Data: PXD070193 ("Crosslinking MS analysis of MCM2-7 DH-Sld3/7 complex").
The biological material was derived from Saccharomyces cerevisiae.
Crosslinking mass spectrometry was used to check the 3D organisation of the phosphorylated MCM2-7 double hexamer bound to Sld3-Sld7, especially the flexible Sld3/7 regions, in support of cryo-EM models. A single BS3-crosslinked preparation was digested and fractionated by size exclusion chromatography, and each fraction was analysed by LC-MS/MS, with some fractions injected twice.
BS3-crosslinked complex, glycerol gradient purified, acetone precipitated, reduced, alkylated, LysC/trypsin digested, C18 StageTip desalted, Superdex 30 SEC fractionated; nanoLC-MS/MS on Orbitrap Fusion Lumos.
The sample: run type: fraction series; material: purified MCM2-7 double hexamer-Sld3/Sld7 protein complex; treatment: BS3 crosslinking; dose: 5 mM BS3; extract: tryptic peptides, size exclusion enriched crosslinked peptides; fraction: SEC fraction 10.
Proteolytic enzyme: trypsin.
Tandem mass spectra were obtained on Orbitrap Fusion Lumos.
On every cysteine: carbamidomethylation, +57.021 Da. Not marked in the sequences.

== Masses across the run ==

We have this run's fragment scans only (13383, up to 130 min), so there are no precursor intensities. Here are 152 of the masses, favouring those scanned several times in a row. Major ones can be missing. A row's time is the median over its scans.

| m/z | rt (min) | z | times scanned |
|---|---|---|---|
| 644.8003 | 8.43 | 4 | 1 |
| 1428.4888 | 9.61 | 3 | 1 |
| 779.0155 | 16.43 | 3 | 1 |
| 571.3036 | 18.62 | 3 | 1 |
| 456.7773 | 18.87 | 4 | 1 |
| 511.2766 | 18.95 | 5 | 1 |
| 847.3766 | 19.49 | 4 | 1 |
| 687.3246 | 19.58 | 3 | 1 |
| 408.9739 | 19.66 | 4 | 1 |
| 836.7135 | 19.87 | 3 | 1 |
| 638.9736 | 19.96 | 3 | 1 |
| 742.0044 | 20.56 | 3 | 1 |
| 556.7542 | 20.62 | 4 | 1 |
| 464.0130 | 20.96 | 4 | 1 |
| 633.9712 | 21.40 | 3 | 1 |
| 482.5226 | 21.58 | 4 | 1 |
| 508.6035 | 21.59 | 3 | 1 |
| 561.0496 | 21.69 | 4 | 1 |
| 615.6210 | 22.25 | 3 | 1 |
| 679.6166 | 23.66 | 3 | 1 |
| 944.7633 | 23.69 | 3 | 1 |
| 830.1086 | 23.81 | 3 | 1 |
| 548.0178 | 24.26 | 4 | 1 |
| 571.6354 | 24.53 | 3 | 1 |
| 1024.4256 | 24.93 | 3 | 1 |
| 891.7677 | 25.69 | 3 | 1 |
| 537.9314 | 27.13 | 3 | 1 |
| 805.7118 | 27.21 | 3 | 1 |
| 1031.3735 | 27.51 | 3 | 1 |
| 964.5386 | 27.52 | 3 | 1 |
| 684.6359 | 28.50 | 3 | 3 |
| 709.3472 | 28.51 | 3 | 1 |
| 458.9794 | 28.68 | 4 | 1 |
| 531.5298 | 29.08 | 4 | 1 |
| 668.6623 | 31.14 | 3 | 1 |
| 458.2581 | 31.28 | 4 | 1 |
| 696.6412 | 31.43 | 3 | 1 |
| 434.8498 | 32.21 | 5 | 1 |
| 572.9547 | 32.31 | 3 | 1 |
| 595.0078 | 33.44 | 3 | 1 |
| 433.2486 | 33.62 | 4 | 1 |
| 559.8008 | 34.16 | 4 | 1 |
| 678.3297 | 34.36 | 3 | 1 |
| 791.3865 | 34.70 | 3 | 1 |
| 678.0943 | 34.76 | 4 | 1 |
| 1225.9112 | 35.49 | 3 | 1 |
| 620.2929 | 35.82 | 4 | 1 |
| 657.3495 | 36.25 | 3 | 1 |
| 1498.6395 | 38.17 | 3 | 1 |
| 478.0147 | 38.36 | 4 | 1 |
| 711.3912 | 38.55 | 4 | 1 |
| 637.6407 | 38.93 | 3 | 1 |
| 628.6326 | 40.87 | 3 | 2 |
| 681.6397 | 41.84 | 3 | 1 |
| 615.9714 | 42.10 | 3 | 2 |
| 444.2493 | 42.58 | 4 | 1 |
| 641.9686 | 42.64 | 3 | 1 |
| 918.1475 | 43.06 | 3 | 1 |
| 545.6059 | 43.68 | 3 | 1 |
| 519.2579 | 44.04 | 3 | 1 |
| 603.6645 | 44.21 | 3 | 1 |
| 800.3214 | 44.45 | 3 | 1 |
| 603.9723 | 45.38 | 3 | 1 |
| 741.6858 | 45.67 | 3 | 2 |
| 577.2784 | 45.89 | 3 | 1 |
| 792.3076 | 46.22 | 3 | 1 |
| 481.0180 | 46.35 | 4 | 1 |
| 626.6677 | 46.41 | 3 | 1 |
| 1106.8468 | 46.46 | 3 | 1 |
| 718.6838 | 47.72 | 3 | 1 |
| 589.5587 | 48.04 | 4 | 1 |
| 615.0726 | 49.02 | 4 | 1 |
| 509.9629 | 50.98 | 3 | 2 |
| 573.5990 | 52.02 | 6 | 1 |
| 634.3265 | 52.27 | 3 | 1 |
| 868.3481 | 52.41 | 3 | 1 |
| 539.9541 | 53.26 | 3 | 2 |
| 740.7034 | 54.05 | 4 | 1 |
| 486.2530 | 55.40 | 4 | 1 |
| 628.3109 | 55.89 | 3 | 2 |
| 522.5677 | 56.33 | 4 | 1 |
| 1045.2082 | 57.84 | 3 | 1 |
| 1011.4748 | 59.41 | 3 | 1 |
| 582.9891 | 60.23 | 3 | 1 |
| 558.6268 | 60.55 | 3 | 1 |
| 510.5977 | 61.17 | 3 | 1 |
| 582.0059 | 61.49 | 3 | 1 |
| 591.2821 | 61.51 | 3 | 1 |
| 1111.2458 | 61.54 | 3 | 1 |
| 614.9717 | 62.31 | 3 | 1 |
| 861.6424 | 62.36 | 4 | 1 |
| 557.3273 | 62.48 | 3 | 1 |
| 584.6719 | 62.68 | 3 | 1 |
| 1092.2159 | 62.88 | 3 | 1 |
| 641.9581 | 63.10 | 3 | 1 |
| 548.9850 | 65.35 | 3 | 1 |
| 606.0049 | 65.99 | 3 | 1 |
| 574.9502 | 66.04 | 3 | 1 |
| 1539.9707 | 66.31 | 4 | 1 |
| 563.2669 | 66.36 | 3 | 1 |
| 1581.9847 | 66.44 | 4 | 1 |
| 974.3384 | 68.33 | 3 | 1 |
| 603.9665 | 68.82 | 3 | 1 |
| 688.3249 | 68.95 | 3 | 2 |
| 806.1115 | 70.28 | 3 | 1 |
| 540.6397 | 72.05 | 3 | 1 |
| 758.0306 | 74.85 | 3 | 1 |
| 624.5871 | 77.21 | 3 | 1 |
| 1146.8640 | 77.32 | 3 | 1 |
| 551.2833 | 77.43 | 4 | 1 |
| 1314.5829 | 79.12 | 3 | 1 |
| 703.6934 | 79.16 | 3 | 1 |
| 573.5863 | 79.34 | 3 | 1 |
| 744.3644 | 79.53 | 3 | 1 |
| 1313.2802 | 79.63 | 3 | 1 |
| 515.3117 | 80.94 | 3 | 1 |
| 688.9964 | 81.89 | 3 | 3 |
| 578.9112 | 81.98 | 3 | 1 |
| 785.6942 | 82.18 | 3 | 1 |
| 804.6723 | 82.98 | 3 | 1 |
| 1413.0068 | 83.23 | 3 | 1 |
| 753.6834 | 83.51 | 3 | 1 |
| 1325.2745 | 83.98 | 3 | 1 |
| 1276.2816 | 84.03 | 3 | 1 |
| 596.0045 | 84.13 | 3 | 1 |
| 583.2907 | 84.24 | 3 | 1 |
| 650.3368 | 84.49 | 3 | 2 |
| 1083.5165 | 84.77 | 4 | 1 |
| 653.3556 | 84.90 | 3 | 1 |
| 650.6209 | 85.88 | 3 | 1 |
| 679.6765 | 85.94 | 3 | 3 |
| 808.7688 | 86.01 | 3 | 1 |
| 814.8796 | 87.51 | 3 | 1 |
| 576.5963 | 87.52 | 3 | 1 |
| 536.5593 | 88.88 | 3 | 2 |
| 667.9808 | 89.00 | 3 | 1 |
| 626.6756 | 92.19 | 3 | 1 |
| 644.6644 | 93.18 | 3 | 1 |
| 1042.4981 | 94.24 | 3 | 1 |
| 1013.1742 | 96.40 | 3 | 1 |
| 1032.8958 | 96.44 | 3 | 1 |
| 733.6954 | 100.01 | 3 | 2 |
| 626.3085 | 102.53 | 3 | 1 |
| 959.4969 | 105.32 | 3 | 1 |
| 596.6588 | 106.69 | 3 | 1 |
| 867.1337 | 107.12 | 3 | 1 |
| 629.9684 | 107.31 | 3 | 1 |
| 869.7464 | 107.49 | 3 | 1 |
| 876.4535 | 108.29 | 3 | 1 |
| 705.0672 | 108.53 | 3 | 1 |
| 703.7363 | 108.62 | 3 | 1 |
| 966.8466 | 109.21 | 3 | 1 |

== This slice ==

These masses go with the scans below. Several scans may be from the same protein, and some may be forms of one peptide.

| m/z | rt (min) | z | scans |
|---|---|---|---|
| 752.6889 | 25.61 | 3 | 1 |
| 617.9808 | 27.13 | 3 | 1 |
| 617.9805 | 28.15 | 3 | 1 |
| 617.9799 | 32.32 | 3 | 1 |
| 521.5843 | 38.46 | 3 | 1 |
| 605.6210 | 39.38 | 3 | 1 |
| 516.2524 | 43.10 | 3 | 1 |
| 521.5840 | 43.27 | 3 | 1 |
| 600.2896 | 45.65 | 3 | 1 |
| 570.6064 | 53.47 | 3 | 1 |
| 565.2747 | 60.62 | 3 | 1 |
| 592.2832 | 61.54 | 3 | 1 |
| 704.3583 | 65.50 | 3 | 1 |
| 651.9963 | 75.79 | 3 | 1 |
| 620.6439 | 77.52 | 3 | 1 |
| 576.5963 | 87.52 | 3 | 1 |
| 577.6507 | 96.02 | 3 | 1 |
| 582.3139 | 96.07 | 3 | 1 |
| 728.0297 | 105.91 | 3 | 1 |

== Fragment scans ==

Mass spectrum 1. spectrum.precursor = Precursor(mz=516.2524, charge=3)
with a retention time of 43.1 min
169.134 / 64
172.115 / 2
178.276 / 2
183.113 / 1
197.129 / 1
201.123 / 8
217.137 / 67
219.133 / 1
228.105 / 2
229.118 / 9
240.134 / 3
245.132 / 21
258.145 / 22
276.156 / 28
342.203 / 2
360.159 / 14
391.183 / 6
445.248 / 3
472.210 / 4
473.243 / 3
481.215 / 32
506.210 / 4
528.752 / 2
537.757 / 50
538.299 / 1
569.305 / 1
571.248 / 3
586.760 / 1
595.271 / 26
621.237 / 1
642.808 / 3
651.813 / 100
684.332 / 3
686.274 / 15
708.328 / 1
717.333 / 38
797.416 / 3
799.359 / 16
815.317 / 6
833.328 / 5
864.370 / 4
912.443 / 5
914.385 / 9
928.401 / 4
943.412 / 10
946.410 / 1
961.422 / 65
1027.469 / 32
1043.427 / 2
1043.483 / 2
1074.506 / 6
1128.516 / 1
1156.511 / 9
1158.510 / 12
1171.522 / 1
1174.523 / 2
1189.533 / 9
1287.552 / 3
Interpretation: LMLDIPSRDDDEK
How sure: almost certain
Source protein: DNA replication licensing factor MCM7 (MCM7, P38132)
Ion assignments:
internal-LD-CO 201.123
a2 217.137
internal-LD 229.118
b2 245.132
y2-H2O 258.145
y2 276.156
internal-LDI 342.203
internal-MLD 360.159
y3 391.183
a4 445.248
y8-H2O^2+ 472.210
b4 473.243
y8^2+ 481.215
y4 506.210
y9-H2O^2+ 528.752
y9^2+ 537.757
internal-PSRDD 571.248
y10-NH3^2+ 586.760
y10^2+ 595.271
y5 621.237
y11-H2O^2+ 642.808
y11^2+ 651.813
internal-PSRDDD 686.274
y12-H2O^2+ 708.328
y12^2+ 717.333
y7 864.370
y8-H2O 943.412
y8 961.422
y9 1074.506
y10-H2O 1171.522
y10 1189.533

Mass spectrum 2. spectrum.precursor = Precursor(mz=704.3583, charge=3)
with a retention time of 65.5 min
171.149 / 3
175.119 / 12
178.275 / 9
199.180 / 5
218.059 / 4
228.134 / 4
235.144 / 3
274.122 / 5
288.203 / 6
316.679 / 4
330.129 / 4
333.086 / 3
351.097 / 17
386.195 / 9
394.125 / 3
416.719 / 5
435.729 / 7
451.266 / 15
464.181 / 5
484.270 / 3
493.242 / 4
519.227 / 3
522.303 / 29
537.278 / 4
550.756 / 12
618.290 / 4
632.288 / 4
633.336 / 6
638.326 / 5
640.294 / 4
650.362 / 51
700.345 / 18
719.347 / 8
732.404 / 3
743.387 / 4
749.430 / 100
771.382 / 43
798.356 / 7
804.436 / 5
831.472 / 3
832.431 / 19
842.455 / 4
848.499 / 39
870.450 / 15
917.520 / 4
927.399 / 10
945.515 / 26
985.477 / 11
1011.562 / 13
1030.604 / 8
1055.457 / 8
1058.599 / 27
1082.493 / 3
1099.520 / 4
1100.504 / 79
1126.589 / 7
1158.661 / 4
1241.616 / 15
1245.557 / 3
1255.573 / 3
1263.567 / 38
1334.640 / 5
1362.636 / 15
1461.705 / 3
Interpretation: RPVMSEAVN[+0.9840]DYVVQAYIR
How sure: almost certain
Source protein: DNA replication licensing factor MCM7 (MCM7, P38132)
Ion assignments:
y1 175.119
internal-VQ 228.134
y2 288.203
internal-VN[+0.9840]D 330.129
b7^2+ 386.195
internal-N[+0.9840]DY 394.125
b8^2+ 435.729
y3 451.266
b4 484.270
b9^2+ 493.242
y4 522.303
b10^2+ 550.756
b11^2+ 632.288
y5-NH3 633.336
y5 650.362
b6 700.345
y6-NH3 732.404
a7 743.387
y6 749.430
b7 771.382
y7-NH3 831.472
a8 842.455
y7 848.499
b8 870.450
b9 985.477
y8 1011.562
b10-H2O 1082.493
b10 1100.504
y9 1126.589
y10 1241.616
b11-H2O 1245.557
b11 1263.567
a12 1334.640
b12 1362.636
b13 1461.705

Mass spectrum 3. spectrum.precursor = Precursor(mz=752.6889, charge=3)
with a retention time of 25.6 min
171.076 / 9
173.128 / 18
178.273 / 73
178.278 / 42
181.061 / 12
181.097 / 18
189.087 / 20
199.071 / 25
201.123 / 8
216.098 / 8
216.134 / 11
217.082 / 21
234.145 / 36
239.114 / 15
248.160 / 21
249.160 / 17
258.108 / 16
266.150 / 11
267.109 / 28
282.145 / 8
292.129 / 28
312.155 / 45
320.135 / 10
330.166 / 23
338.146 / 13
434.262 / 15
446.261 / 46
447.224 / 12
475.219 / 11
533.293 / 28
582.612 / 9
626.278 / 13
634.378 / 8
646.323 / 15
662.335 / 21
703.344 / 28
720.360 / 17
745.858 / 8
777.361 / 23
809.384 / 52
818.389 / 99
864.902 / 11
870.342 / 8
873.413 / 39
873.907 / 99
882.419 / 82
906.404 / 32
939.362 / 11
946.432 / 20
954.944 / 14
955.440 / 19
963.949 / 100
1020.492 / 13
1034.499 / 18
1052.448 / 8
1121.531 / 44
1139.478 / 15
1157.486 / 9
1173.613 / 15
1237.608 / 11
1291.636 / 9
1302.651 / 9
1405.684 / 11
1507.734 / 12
Interpretation: ESLYQETNK[+42.0106]SKEDESPTTK
How sure: highly likely
Source protein: DNA replication licensing factor MCM7 (MCM7, P38132)
Ion assignments:
internal-SL-CO 173.128
a2 189.087
b2-H2O 199.071
internal-SL 201.123
internal-TN 216.098
internal-SK 216.134
b2 217.082
y2 248.160
internal-QE 258.108
internal-YQ 292.129
b3-H2O 312.155
b3 330.166
y4 446.261
b4-H2O 475.219
y5 533.293
y11^2+ 646.323
y6 662.335
y12^2+ 703.344
y7 777.361
y14-H2O^2+ 809.384
y14^2+ 818.389
y15-H2O^2+ 873.413
y15-NH3^2+ 873.907
y15^2+ 882.419
y8 906.404
y16-H2O^2+ 954.944
y16-NH3^2+ 955.440
y16^2+ 963.949
y17^2+ 1020.492
y9 1034.499
y10 1121.531
y11 1291.636
y12 1405.684

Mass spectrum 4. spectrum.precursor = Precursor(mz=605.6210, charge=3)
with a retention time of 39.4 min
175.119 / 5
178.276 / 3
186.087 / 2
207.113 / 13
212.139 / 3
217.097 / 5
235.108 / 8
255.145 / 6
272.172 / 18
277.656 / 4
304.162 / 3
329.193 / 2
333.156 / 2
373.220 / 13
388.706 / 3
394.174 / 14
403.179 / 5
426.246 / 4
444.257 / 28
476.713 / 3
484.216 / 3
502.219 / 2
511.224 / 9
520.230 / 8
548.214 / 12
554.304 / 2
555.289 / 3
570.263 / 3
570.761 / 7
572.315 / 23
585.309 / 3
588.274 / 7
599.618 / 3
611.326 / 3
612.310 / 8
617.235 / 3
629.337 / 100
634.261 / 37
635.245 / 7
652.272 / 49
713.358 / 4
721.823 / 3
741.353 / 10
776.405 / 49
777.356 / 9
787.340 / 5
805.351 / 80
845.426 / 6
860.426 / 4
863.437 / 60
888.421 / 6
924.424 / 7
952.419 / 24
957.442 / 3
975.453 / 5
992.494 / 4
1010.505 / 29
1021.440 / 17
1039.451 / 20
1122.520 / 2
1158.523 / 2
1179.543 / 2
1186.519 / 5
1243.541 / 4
Interpretation: REM[+15.9949]DSK[+42.0106]FSFGQATPR
How sure: highly likely
Source protein: DNA replication licensing factor MCM7 (MCM7, P38132)
Ion assignments:
y1 175.119
internal-GQ 186.087
internal-FS-CO 207.113
b3^2+ 217.097
internal-FS 235.108
y2-NH3 255.145
y2 272.172
y5-H2O^2+ 277.656
internal-FGQ 333.156
y3 373.220
y7^2+ 388.706
b6-H2O^2+ 394.174
b6^2+ 403.179
y4-H2O 426.246
y4 444.257
b7^2+ 476.713
b4-CH4SO 484.216
b8-H2O^2+ 511.224
b8^2+ 520.230
b4 548.214
y5-H2O 554.304
y5-NH3 555.289
y5 572.315
p-H2O^3+ 599.618
y6-H2O 611.326
y6-NH3 612.310
b5-H2O 617.235
y6 629.337
b5 635.245
b12^2+ 721.823
b6-CH4SO 741.353
y7 776.405
a6 777.356
b6-H2O 787.340
b6 805.351
y8-H2O 845.426
y8 863.437
b7-CH4SO 888.421
a7 924.424
b7 952.419
b8-CH4SO 975.453
y9-H2O 992.494
y9 1010.505
b8-H2O 1021.440
b8 1039.451
b9-CH4SO 1122.520
a9 1158.523
b10-CH4SO 1179.543
b9 1186.519
b10 1243.541

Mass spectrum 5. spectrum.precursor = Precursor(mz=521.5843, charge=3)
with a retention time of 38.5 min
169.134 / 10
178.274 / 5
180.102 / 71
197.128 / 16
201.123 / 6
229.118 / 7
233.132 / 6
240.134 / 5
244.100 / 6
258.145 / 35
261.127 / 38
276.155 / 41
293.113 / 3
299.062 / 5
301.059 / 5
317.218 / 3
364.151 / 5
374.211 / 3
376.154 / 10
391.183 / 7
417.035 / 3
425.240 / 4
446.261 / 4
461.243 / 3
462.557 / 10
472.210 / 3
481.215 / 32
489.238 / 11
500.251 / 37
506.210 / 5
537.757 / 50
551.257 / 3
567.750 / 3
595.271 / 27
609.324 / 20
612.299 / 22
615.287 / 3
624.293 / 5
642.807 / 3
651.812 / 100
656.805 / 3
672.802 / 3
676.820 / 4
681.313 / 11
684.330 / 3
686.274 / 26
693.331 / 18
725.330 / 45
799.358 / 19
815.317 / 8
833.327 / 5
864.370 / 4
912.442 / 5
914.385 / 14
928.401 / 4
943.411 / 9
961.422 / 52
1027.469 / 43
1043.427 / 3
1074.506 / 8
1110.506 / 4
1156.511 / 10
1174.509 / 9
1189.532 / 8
Against scan 1, the neutral mass is about 16.00 Da heavier. Shared peaks include scan 1's y7, y8, y8^2+, y9, y9^2+, y10, y10^2+ and y11^2+. Moved by the same mass, divided by the ion's charge: that scan's b2 to 261.127, b4 to 489.238, y12^2+ to 725.330.
Interpretation: LM[+15.9949]LDIPSRDDDEK
How sure: almost certain
Source protein: DNA replication licensing factor MCM7 (MCM7, P38132)
Ion assignments:
b2-CH4SO 197.128
internal-LD-CO 201.123
internal-LD 229.118
a2 233.132
y2-H2O 258.145
b2 261.127
y2 276.155
b3 374.211
internal-M[+15.9949]LD 376.154
y3 391.183
b4-CH4SO 425.240
a4 461.243
y8-H2O^2+ 472.210
y8^2+ 481.215
b4 489.238
p-CH4SO^3+ 500.251
y4 506.210
y9^2+ 537.757
y10^2+ 595.271
y11-H2O^2+ 642.807
y11^2+ 651.812
internal-PSRDDD 686.274
y12-CH4SO^2+ 693.331
y12^2+ 725.330
y7 864.370
y8-H2O 943.411
y8 961.422
y9 1074.506
y10 1189.532

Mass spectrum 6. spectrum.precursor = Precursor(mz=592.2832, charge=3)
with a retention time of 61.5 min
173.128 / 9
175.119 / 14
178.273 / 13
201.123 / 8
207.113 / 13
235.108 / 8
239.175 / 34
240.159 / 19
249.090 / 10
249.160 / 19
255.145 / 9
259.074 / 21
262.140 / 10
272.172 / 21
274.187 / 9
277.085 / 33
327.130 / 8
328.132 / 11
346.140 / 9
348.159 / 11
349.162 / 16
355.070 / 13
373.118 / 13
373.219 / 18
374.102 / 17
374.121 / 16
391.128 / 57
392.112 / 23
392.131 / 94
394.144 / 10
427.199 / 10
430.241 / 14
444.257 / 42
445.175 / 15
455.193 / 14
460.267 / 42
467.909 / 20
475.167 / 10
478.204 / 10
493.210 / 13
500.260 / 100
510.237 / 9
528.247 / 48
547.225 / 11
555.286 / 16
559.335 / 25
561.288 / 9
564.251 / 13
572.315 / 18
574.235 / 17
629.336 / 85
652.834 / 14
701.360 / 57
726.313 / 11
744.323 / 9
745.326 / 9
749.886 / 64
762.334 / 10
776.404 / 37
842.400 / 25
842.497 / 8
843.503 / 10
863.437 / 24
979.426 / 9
Interpretation: REM[+15.9949]DSKFSFGQATPR picked at isotope +2
How sure: highly likely
Source protein: DNA replication licensing factor MCM7 (MCM7, P38132)
Ion assignments:
y1 175.119
y2-NH3 255.145
y2 272.172
y3 373.219
internal-EM[+15.9949]D-H2O 374.102
internal-EM[+15.9949]D 392.112
y4 444.257
y5-NH3 555.286
y10-NH3^2+ 561.288
b9-NH3^2+ 564.251
y5 572.315
y6 629.336
b6-H2O 745.326
y7 776.404
y8 863.437
b8-H2O 979.426

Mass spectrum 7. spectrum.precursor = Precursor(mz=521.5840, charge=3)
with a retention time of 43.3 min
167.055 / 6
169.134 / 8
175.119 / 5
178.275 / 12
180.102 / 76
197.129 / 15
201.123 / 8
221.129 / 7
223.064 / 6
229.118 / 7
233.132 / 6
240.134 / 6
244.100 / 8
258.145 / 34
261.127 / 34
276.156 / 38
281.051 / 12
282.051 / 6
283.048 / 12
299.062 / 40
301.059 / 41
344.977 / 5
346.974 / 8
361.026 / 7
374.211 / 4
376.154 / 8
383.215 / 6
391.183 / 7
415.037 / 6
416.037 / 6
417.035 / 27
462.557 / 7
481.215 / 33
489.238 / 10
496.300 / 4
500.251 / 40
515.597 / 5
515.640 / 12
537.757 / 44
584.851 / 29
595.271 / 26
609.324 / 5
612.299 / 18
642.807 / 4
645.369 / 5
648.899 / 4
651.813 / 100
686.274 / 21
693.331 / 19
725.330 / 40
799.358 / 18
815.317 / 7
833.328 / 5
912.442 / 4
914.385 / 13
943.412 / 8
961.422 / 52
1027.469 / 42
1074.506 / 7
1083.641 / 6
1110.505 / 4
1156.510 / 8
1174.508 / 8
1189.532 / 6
The same precursor as scan 5, but 5 min later. The peaks in common include that scan's y8, y8^2+, y9, y9^2+, y10, y10^2+, y11^2+ and y12^2+.
Interpretation: LM[+15.9949]LDIPSRDDDEK
How sure: almost certain
Source protein: DNA replication licensing factor MCM7 (MCM7, P38132)
Ion assignments:
b2-CH4SO 197.129
internal-LD-CO 201.123
internal-LD 229.118
a2 233.132
y2-H2O 258.145
b2 261.127
y2 276.156
b3 374.211
internal-M[+15.9949]LD 376.154
y3 391.183
y8^2+ 481.215
b4 489.238
p-CH4SO^3+ 500.251
y9^2+ 537.757
y10^2+ 595.271
y11-H2O^2+ 642.807
y11^2+ 651.813
internal-PSRDDD 686.274
y12-CH4SO^2+ 693.331
y12^2+ 725.330
y8-H2O 943.412
y8 961.422
y9 1074.506
y10 1189.532

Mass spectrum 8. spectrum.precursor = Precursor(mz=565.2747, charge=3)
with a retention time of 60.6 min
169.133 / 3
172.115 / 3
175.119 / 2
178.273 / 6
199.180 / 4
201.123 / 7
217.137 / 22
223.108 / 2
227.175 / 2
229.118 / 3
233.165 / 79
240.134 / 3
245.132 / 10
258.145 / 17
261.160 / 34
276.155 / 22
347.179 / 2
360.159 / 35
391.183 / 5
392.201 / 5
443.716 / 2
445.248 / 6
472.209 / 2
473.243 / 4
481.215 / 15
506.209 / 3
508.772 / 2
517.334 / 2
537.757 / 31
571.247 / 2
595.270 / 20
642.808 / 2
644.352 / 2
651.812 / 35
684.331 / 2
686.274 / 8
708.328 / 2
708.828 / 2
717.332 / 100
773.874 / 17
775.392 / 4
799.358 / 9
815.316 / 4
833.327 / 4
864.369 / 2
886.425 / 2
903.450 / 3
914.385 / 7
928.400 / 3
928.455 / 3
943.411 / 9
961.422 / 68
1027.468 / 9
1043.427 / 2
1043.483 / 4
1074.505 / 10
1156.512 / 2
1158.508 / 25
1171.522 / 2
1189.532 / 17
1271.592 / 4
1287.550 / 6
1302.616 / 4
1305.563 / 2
Against scan 1, this peptide measures about 147.07 Da heavier. Shared peaks include that scan's y8, y8^2+, y9, y9^2+, y10, y10^2+, y11^2+ and y12^2+. Moved by the same mass: that scan's b2 to 392.201 (b3 here).
Interpretation: FLMLDIPSRDDDEK
How sure: almost certain
Source protein: DNA replication licensing factor MCM7 (MCM7, P38132)
Ion assignments:
internal-LD-CO 201.123
internal-LM-CO 217.137
internal-LD 229.118
a2 233.165
internal-LM 245.132
y2-H2O 258.145
b2 261.160
y2 276.155
internal-MLD 360.159
y3 391.183
b3 392.201
y8-H2O^2+ 472.209
internal-LMLD 473.243
y8^2+ 481.215
y4 506.209
y9^2+ 537.757
internal-PSRDD 571.247
y10^2+ 595.270
y11-H2O^2+ 642.808
y11^2+ 651.812
internal-PSRDDD 686.274
y12-H2O^2+ 708.328
y12-H2O^2+ isotope 708.828
y12^2+ 717.332
y13^2+ 773.874
y7 864.369
y8-H2O 943.411
y8 961.422
y9 1074.505
y10-H2O 1171.522
y10 1189.532
y11 1302.616

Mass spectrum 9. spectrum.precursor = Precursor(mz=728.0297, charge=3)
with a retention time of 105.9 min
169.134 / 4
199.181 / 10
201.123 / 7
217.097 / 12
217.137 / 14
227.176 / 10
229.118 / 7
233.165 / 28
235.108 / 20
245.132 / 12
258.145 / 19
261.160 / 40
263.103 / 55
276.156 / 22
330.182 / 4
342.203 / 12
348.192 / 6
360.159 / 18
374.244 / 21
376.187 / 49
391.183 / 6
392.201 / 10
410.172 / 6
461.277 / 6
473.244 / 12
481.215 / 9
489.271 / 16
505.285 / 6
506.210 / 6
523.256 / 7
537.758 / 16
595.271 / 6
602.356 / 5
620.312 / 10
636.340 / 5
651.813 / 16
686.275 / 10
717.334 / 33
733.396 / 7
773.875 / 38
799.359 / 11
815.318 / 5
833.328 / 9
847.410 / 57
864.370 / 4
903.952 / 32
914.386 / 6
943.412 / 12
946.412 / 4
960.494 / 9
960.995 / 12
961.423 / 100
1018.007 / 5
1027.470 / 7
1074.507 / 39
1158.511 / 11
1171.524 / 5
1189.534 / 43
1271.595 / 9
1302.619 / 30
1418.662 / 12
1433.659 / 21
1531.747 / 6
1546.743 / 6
Compared with scan 8, this peptide measures about 488.26 Da heavier. Shared peaks include that scan's y9, y9^2+, y10, y10^2+, y11, y11^2+, y12^2+ and y13^2+.
Interpretation: FDILFLMLDIPSRDDDEK
How sure: almost certain
Source protein: DNA replication licensing factor MCM7 (MCM7, P38132)
Ion assignments:
internal-IL-CO 199.181
internal-DI-CO 201.123
internal-LM-CO 217.137
internal-IL 227.176
internal-DI 229.118
internal-LF-CO 233.165
a2 235.108
internal-LM 245.132
y2-H2O 258.145
internal-LF 261.160
b2 263.103
y2 276.156
internal-DIL 342.203
a3 348.192
internal-MLD 360.159
internal-ILF 374.244
b3 376.187
y3 391.183
internal-FLM 392.201
a4 461.277
internal-LMLD 473.244
y8^2+ 481.215
b4 489.271
internal-LFLM 505.285
y4 506.210
y9^2+ 537.758
y10^2+ 595.271
b5 636.340
y11^2+ 651.813
internal-PSRDDD 686.275
y12^2+ 717.334
y13^2+ 773.875
y14^2+ 847.410
y7 864.370
y15^2+ 903.952
y8-H2O 943.412
y16^2+ 960.494
y16^2+ isotope 960.995
y8 961.423
y17^2+ 1018.007
y9 1074.507
y10-H2O 1171.524
y10 1189.534
y11 1302.619
y12 1433.659
y13 1546.743

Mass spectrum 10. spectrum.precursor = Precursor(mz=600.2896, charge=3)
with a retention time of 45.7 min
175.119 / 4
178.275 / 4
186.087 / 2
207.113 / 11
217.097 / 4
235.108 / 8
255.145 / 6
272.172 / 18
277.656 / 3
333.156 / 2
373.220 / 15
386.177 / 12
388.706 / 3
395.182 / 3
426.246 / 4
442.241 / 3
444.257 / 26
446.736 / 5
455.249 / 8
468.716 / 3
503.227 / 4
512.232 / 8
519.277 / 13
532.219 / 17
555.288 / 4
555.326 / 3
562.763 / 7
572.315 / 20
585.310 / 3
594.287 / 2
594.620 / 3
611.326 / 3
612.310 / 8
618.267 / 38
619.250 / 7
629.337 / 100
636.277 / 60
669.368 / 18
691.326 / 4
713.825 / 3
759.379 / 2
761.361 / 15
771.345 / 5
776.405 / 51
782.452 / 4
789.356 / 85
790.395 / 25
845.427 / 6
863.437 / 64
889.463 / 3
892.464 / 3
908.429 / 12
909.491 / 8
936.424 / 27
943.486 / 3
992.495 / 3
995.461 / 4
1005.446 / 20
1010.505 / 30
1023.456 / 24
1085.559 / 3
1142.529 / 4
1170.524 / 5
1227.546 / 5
Relative to scan 4, this peptide measures about 15.99 Da lighter. The peaks in common include scan 4's y3, y4, y5, y6, y7, y7^2+, y8 and y9. Shifted by that mass, divided by the ion's charge: that scan's b4 to 532.219, b5 to 619.250, b6 to 789.356, b6^2+ to 395.182, b7 to 936.424.
Interpretation: REMDSK[+42.0106]FSFGQATPR
How sure: highly likely
Source protein: DNA replication licensing factor MCM7 (MCM7, P38132)
Ion assignments:
y1 175.119
internal-GQ 186.087
internal-FS-CO 207.113
internal-FS-H2O 217.097
internal-FS 235.108
y2-NH3 255.145
y2 272.172
y5-H2O^2+ 277.656
internal-FGQ 333.156
y3 373.220
b6-H2O^2+ 386.177
y7^2+ 388.706
b6^2+ 395.182
y4-H2O 426.246
y4 444.257
b7^2+ 468.716
b8-H2O^2+ 503.227
b8^2+ 512.232
b4 532.219
y5-NH3 555.288
y5 572.315
p-H2O^3+ 594.287
p-NH3^3+ 594.620
y6-H2O 611.326
y6-NH3 612.310
b5 619.250
y6 629.337
b12^2+ 713.825
y7-NH3 759.379
a6 761.361
b6-H2O 771.345
y7 776.405
b6 789.356
y8-H2O 845.427
y8 863.437
a7 908.429
b7 936.424
y9-H2O 992.495
a8 995.461
b8-H2O 1005.446
y9 1010.505
b8 1023.456
a9 1142.529
b9 1170.524
b10 1227.546

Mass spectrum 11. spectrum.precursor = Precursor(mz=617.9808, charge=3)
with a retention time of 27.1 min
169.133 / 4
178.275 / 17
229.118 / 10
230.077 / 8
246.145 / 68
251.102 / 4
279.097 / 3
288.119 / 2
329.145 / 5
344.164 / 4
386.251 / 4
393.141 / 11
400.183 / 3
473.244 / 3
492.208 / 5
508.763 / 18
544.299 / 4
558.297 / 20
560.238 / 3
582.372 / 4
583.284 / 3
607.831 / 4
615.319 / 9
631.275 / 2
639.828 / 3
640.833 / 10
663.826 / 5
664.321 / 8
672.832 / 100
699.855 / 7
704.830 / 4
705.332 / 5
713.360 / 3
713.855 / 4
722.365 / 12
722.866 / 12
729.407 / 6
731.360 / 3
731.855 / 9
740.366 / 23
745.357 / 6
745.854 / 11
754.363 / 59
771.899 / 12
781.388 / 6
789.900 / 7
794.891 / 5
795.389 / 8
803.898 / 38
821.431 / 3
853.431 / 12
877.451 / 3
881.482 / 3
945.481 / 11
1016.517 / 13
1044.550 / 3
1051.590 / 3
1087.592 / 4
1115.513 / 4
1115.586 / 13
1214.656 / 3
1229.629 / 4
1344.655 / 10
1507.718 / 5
Interpretation: TKRPVM[+15.9949]SEAVNDYVVQ
How sure: almost certain
Source protein: DNA replication licensing factor MCM7 (MCM7, P38132)
Ion assignments:
y2-NH3 229.118
internal-ND 230.077
y2 246.145
internal-DY-CO 251.102
internal-DY 279.097
internal-SEA 288.119
internal-VND 329.145
internal-PVM[+15.9949] 344.164
b3 386.251
internal-NDY 393.141
internal-AVND 400.183
b8^2+ 473.244
internal-VNDY 492.208
b9^2+ 508.763
b10^2+ 558.297
internal-PVM[+15.9949]SE 560.238
b5 582.372
b11^2+ 615.319
internal-PVM[+15.9949]SEA 631.275
b12-H2O^2+ 663.826
b12-NH3^2+ 664.321
b12^2+ 672.832
b6 729.407
b13-H2O^2+ 745.357
b13-NH3^2+ 745.854
b13^2+ 754.363
b14-H2O^2+ 794.891
b14-NH3^2+ 795.389
b14^2+ 803.898
b15^2+ 853.431
b8-CH4SO 881.482
b8 945.481
b9 1016.517
b10-CH4SO 1051.590
a10 1087.592
b10 1115.586
b11 1229.629
b12 1344.655
b13 1507.718

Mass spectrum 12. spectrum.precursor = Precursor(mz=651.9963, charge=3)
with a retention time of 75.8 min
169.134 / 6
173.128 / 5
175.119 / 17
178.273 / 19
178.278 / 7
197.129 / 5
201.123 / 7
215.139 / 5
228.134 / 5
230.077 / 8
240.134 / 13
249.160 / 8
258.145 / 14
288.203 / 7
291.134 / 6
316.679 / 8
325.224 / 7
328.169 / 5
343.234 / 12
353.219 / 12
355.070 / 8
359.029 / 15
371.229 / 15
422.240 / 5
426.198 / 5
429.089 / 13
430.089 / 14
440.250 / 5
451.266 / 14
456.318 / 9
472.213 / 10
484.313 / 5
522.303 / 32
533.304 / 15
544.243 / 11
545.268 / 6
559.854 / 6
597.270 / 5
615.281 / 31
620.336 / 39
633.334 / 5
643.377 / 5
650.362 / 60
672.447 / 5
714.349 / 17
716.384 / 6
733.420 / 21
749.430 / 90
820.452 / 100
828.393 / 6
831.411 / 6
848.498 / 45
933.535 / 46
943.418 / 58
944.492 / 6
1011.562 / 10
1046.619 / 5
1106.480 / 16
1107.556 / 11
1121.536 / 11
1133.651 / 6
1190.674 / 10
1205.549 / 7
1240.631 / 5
Relative to scan 2, the neutral mass is about 157.09 Da lighter. Recurring here: scan 2's y1, y2, y3, y4, y5, y6, y7 and y8. Shifted by that mass: that scan's b9 to 828.393 (b8 here), b10 to 943.418 (b9 here), b11 to 1106.480 (b10 here), b12 to 1205.549 (b11 here).
Interpretation: PVMSEAVNDYVVQAYIR
How sure: almost certain
Source protein: DNA replication licensing factor MCM7 (MCM7, P38132)
Ion assignments:
a2 169.134
y1 175.119
b2 197.129
internal-VQ 228.134
internal-ND 230.077
y2 288.203
b3 328.169
y3 451.266
y4 522.303
b5 544.243
b6-H2O 597.270
b6 615.281
y5-NH3 633.334
y5 650.362
b7 714.349
y6 749.430
b8 828.393
y7 848.498
b9 943.418
y8 1011.562
b10 1106.480
b11 1205.549
y10 1240.631

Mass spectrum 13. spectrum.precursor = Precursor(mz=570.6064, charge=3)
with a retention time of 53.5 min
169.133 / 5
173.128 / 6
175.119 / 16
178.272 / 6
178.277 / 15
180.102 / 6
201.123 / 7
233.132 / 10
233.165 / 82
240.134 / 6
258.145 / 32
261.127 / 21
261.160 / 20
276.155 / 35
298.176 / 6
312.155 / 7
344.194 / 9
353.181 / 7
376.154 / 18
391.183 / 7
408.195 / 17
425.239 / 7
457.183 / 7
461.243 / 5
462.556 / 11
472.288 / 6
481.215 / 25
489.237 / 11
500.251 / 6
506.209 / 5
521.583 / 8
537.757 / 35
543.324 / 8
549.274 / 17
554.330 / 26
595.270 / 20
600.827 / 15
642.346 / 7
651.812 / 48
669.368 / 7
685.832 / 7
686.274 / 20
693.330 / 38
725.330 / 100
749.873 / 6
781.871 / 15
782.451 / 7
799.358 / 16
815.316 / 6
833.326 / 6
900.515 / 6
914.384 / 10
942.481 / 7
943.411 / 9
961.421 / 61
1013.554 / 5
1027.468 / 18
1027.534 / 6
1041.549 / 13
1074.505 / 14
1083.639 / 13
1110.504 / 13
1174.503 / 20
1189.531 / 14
Against scan 8, this peptide measures about 16.00 Da heavier. Shared peaks include scan 8's y4, y8, y8^2+, y9, y9^2+, y10, y10^2+ and y11^2+. Moved by the same mass, divided by the ion's charge: scan 8's b3 to 408.195, y12^2+ to 725.330, y13^2+ to 781.871.
Interpretation: FLM[+15.9949]LDIPSRDDDEK
How sure: almost certain
Source protein: DNA replication licensing factor MCM7 (MCM7, P38132)
Ion assignments:
internal-LM[+15.9949]-CO 233.132
a2 233.165
y2-H2O 258.145
internal-LM[+15.9949] 261.127
b2 261.160
y2 276.155
internal-IPS 298.176
b3-CH4SO 344.194
internal-M[+15.9949]LD 376.154
y3 391.183
b3 408.195
y8^2+ 481.215
internal-LM[+15.9949]LD 489.237
y4 506.209
y13^3+ 521.583
y9^2+ 537.757
p-CH4SO^3+ 549.274
y10^2+ 595.270
y11^2+ 651.812
internal-PSRDDD 686.274
y12-CH4SO^2+ 693.330
y12^2+ 725.330
y13-CH4SO^2+ 749.873
y13^2+ 781.871
y8-H2O 943.411
y8 961.421
y9 1074.505
y10 1189.531

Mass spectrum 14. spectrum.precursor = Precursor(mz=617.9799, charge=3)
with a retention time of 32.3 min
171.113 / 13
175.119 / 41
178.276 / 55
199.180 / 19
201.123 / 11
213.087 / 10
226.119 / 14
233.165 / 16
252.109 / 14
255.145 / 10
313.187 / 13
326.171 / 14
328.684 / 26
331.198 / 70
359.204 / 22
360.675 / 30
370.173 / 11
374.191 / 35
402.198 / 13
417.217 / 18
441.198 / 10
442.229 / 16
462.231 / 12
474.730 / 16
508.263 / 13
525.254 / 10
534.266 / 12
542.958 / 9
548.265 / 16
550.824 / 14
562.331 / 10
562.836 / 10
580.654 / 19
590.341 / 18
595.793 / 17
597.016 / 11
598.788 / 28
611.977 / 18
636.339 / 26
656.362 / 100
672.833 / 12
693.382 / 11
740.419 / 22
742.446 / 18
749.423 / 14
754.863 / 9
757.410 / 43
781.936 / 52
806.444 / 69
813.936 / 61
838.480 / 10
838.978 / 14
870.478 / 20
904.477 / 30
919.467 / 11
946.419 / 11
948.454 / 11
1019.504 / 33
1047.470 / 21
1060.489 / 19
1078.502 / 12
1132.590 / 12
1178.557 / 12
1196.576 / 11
Interpretation: HNKQPDLDFTPVEPSK
How sure: almost certain
Source protein: DNA replication licensing factor MCM7 (MCM7, P38132)
Ion assignments:
internal-PD 213.087
internal-QP 226.119
b2 252.109
y3-H2O 313.187
internal-PDL 326.171
y6^2+ 328.684
y3 331.198
b6^2+ 360.675
b7^2+ 417.217
internal-PDLD 441.198
y4-H2O 442.229
b8^2+ 474.730
b4 508.263
b9^2+ 548.265
b10^2+ 598.788
p-H2O^3+ 611.977
y6 656.362
y12^2+ 672.833
y7 757.410
y8 904.477
b8 948.454
y9 1019.504
b9-NH3 1078.502
y10 1132.590
b10-H2O 1178.557
b10 1196.576

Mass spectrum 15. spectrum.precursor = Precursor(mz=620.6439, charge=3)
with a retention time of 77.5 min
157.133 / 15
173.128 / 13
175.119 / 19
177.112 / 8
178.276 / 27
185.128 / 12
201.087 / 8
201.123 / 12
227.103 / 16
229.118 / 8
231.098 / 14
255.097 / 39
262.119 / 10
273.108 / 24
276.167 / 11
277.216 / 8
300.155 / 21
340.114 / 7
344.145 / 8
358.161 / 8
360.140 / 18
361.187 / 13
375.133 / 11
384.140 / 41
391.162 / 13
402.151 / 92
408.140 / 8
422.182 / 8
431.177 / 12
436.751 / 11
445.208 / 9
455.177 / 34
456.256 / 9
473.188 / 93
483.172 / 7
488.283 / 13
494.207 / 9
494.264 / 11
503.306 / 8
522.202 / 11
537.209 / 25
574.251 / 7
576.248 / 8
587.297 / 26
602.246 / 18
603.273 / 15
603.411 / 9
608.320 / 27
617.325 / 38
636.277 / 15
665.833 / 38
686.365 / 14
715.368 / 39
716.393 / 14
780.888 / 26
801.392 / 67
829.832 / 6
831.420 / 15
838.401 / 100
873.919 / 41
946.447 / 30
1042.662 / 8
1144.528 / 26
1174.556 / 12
Interpretation: RLADMVDIDDVEEALR
How sure: almost certain
Source protein: DNA replication licensing factor MCM7 (MCM7, P38132)
Ion assignments:
y1 175.119
internal-LAD 300.155
internal-DID 344.145
internal-VEE 358.161
b4 456.256
internal-DVEE 473.188
y4 488.283
b5 587.297
y5 617.325
b6 686.365
y6 716.393
b7 801.392
y7 831.420
y8 946.447
b10 1144.528
y10 1174.556

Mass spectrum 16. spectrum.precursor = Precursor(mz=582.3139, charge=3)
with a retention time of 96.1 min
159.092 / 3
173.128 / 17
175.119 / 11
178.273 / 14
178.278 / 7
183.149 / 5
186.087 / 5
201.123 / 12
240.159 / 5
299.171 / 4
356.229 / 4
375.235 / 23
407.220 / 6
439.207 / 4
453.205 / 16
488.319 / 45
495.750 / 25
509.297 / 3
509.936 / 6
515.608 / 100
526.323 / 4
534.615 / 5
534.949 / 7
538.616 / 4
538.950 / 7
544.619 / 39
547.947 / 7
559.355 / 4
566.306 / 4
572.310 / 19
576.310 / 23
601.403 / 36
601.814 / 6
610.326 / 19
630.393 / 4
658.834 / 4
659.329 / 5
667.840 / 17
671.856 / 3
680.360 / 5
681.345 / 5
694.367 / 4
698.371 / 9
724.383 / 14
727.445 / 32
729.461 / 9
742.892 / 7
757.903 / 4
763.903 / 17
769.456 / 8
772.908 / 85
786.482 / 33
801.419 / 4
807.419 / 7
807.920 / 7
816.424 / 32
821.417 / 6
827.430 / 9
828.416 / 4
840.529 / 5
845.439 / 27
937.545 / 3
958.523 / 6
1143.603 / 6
Interpretation: LSPLDNINLPAALLSR plus a calcium ion in place of two protons (+37.947 Da), site not determined
How sure: highly likely
Source protein: DNA replication licensing factor MCM7 (MCM7, P38132)
Ion assignments:
a2 173.128
y1 175.119
b2 201.123
y3 375.235
y4 488.319
y14^3+ 515.608
y15^3+ 544.619
y5 559.355
p-H2O^3+ 576.310
y6 630.393
y12-H2O^2+ 658.834
y12-NH3^2+ 659.329
y12^2+ 667.840
y13^2+ 724.383
y7 727.445
y14-H2O^2+ 763.903
y14^2+ 772.908
y15-H2O^2+ 807.419
y15-H2O^2+ isotope 807.920
y15^2+ 816.424
y8 840.529
y9-NH3 937.545

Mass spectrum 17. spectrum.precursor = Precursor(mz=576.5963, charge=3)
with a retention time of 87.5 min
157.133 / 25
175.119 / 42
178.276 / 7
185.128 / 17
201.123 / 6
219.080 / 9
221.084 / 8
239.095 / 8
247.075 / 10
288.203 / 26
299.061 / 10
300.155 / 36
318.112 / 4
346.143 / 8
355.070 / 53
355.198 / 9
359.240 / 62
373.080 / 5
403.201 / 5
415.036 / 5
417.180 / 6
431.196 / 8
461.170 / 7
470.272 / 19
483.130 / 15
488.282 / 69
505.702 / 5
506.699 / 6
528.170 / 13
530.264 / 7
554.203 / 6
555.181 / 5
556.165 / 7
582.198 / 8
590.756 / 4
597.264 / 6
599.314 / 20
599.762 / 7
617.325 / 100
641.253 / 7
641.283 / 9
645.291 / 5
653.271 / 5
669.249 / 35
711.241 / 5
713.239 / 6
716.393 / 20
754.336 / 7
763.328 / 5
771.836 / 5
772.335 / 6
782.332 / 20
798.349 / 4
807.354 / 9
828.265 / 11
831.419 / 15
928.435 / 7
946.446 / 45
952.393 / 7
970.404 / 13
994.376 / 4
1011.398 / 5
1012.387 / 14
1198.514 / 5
Against scan 15, this peptide measures about 132.14 Da lighter. Shared peaks include scan 15's y1, y4, y5, y6, y7 and y8. Shifted by that mass: scan 15's b7 to 669.249 (b6 here), b10 to 1012.387 (b9 here).
Interpretation: LADMVDIDDVEEALR with an aluminium ion in place of three protons (+23.958 Da); the site is not settled
How sure: highly likely
Source protein: DNA replication licensing factor MCM7 (MCM7, P38132)
Ion assignments:
a2 157.133
y1 175.119
b2 185.128
internal-DM-CO 219.080
internal-DM 247.075
y2 288.203
b3 300.155
internal-ADM 318.112
internal-DMV 346.143
y3 359.240
a4 403.201
internal-ADMV 417.180
b4 431.196
y4-H2O 470.272
internal-D[+23.9581]IDD 483.130
y4 488.282
b5 530.264
y10-H2O^2+ 590.756
y5-H2O 599.314
y10^2+ 599.762
y5 617.325
a6 641.253
b6 669.249
y6 716.393
a7 754.336
y13-H2O^2+ 763.328
y13^2+ 772.335
b7 782.332
y7 831.419
y8-H2O 928.435
y8 946.446
b9-H2O 994.376
b9 1012.387
y10 1198.514

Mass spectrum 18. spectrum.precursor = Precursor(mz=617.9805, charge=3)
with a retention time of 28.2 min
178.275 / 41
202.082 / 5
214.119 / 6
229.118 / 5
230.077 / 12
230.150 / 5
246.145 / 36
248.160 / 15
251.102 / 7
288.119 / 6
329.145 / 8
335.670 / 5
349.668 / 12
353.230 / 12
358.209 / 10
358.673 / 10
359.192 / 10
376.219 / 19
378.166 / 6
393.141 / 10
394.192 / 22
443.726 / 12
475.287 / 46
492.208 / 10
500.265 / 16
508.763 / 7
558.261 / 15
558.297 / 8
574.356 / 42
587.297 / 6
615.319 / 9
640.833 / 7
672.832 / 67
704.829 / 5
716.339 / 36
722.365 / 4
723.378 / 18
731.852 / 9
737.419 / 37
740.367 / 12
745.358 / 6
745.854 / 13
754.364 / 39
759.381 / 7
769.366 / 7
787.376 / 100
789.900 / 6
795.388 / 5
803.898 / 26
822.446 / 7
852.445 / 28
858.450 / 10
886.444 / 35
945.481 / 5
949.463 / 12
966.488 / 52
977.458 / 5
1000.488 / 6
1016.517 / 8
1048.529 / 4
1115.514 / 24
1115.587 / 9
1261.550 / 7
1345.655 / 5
Same precursor as scan 11. Recurring here: that scan's b9^2+, b10, b10^2+, b11^2+, b12^2+, b13^2+, b14^2+ and y2.
Interpretation: TKRPVM[+15.9949]SEAVNDYVVQ
How sure: highly likely
Source protein: DNA replication licensing factor MCM7 (MCM7, P38132)
Ion assignments:
y2-NH3 229.118
b2 230.150
y2 246.145
internal-SEA 288.119
internal-VND 329.145
internal-RPV 353.230
internal-DYV 378.166
internal-NDY 393.141
internal-VNDY 492.208
internal-RPVM[+15.9949] 500.265
b9^2+ 508.763
b10^2+ 558.297
b11^2+ 615.319
b12^2+ 672.832
b13-H2O^2+ 745.358
b13-NH3^2+ 745.854
b13^2+ 754.364
b14-NH3^2+ 795.388
b14^2+ 803.898
b8 945.481
b9 1016.517
b10 1115.587

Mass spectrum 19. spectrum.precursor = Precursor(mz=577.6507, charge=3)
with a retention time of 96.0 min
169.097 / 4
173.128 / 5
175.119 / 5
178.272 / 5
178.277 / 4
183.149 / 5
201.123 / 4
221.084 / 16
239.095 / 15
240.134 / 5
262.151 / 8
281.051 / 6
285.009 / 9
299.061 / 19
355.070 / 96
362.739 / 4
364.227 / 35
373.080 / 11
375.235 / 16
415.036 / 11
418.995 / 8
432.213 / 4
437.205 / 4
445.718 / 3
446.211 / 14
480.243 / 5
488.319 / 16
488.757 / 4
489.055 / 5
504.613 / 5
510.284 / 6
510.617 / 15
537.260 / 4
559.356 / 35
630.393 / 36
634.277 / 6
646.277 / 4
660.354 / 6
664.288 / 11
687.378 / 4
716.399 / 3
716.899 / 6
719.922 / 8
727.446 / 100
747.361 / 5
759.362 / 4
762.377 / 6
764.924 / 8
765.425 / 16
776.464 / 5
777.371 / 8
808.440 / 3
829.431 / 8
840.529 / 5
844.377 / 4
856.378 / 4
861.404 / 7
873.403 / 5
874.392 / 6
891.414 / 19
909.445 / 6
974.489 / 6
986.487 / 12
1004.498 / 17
Relative to scan 16, this peptide measures about 13.99 Da lighter. The peaks in common include scan 16's b2, y1, y3, y4, y5, y6, y7 and y8.
Interpretation: LSPLDNINLPAALLSR plus an aluminium ion in place of three protons (+23.958 Da), site not determined
How sure: highly likely
Source protein: DNA replication licensing factor MCM7 (MCM7, P38132)
Ion assignments:
internal-PA 169.097
a2 173.128
y1 175.119
b2 201.123
internal-PAA 240.134
y2 262.151
y7^2+ 364.227
y3 375.235
y4 488.319
y5 559.356
y6 630.393
b6-H2O 646.277
b6 664.288
y7 727.446
b7-H2O 759.362
b7 777.371
y8 840.529
b8-H2O 873.403
b8-NH3 874.392
b8 891.414
b9-H2O 986.487
b9 1004.498

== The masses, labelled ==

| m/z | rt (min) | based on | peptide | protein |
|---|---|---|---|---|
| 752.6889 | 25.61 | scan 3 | ESLYQETNK[+42.0106]SKEDESPTTK | MCM7 |
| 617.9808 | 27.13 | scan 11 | TKRPVM[+15.9949]SEAVNDYVVQ | MCM7 |
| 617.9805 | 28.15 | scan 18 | TKRPVM[+15.9949]SEAVNDYVVQ | MCM7 |
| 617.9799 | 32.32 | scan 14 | HNKQPDLDFTPVEPSK | MCM7 |
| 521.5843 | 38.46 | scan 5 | LM[+15.9949]LDIPSRDDDEK | MCM7 |
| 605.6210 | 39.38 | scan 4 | REM[+15.9949]DSK[+42.0106]FSFGQATPR | MCM7 |
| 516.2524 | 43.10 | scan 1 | LMLDIPSRDDDEK | MCM7 |
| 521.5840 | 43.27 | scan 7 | LM[+15.9949]LDIPSRDDDEK | MCM7 |
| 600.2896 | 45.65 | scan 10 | REMDSK[+42.0106]FSFGQATPR | MCM7 |
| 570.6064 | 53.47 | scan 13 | FLM[+15.9949]LDIPSRDDDEK | MCM7 |
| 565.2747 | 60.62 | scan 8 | FLMLDIPSRDDDEK | MCM7 |
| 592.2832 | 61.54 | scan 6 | REM[+15.9949]DSKFSFGQATPR picked at isotope +2 | MCM7 |
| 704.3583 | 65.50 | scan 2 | RPVMSEAVN[+0.9840]DYVVQAYIR | MCM7 |
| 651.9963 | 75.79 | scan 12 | PVMSEAVNDYVVQAYIR | MCM7 |
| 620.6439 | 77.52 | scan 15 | RLADMVDIDDVEEALR | MCM7 |
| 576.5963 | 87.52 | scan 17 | LADMVDIDDVEEALR + an aluminium ion in place of three protons (+23.958 Da) (site open) | MCM7 |
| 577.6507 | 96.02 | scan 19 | LSPLDNINLPAALLSR, carrying an aluminium ion in place of three protons (+23.958 Da) at an undetermined site | MCM7 |
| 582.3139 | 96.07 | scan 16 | LSPLDNINLPAALLSR with a calcium ion in place of two protons (+37.947 Da); the site is not settled | MCM7 |
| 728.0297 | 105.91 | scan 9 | FDILFLMLDIPSRDDDEK | MCM7 |

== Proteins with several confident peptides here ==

- Scans 1, 2, 3, 4, 5, 6, 7, 8, 9, 10, 11, 12, 13, 14, 15, 16, 17, 18 and 19: 12 peptides of DNA replication licensing factor MCM7 (MCM7, P38132). These scans cover residues 578-611, 622-637, 647-666, 673-687, 703-718 and 725-743 of its 845 residues.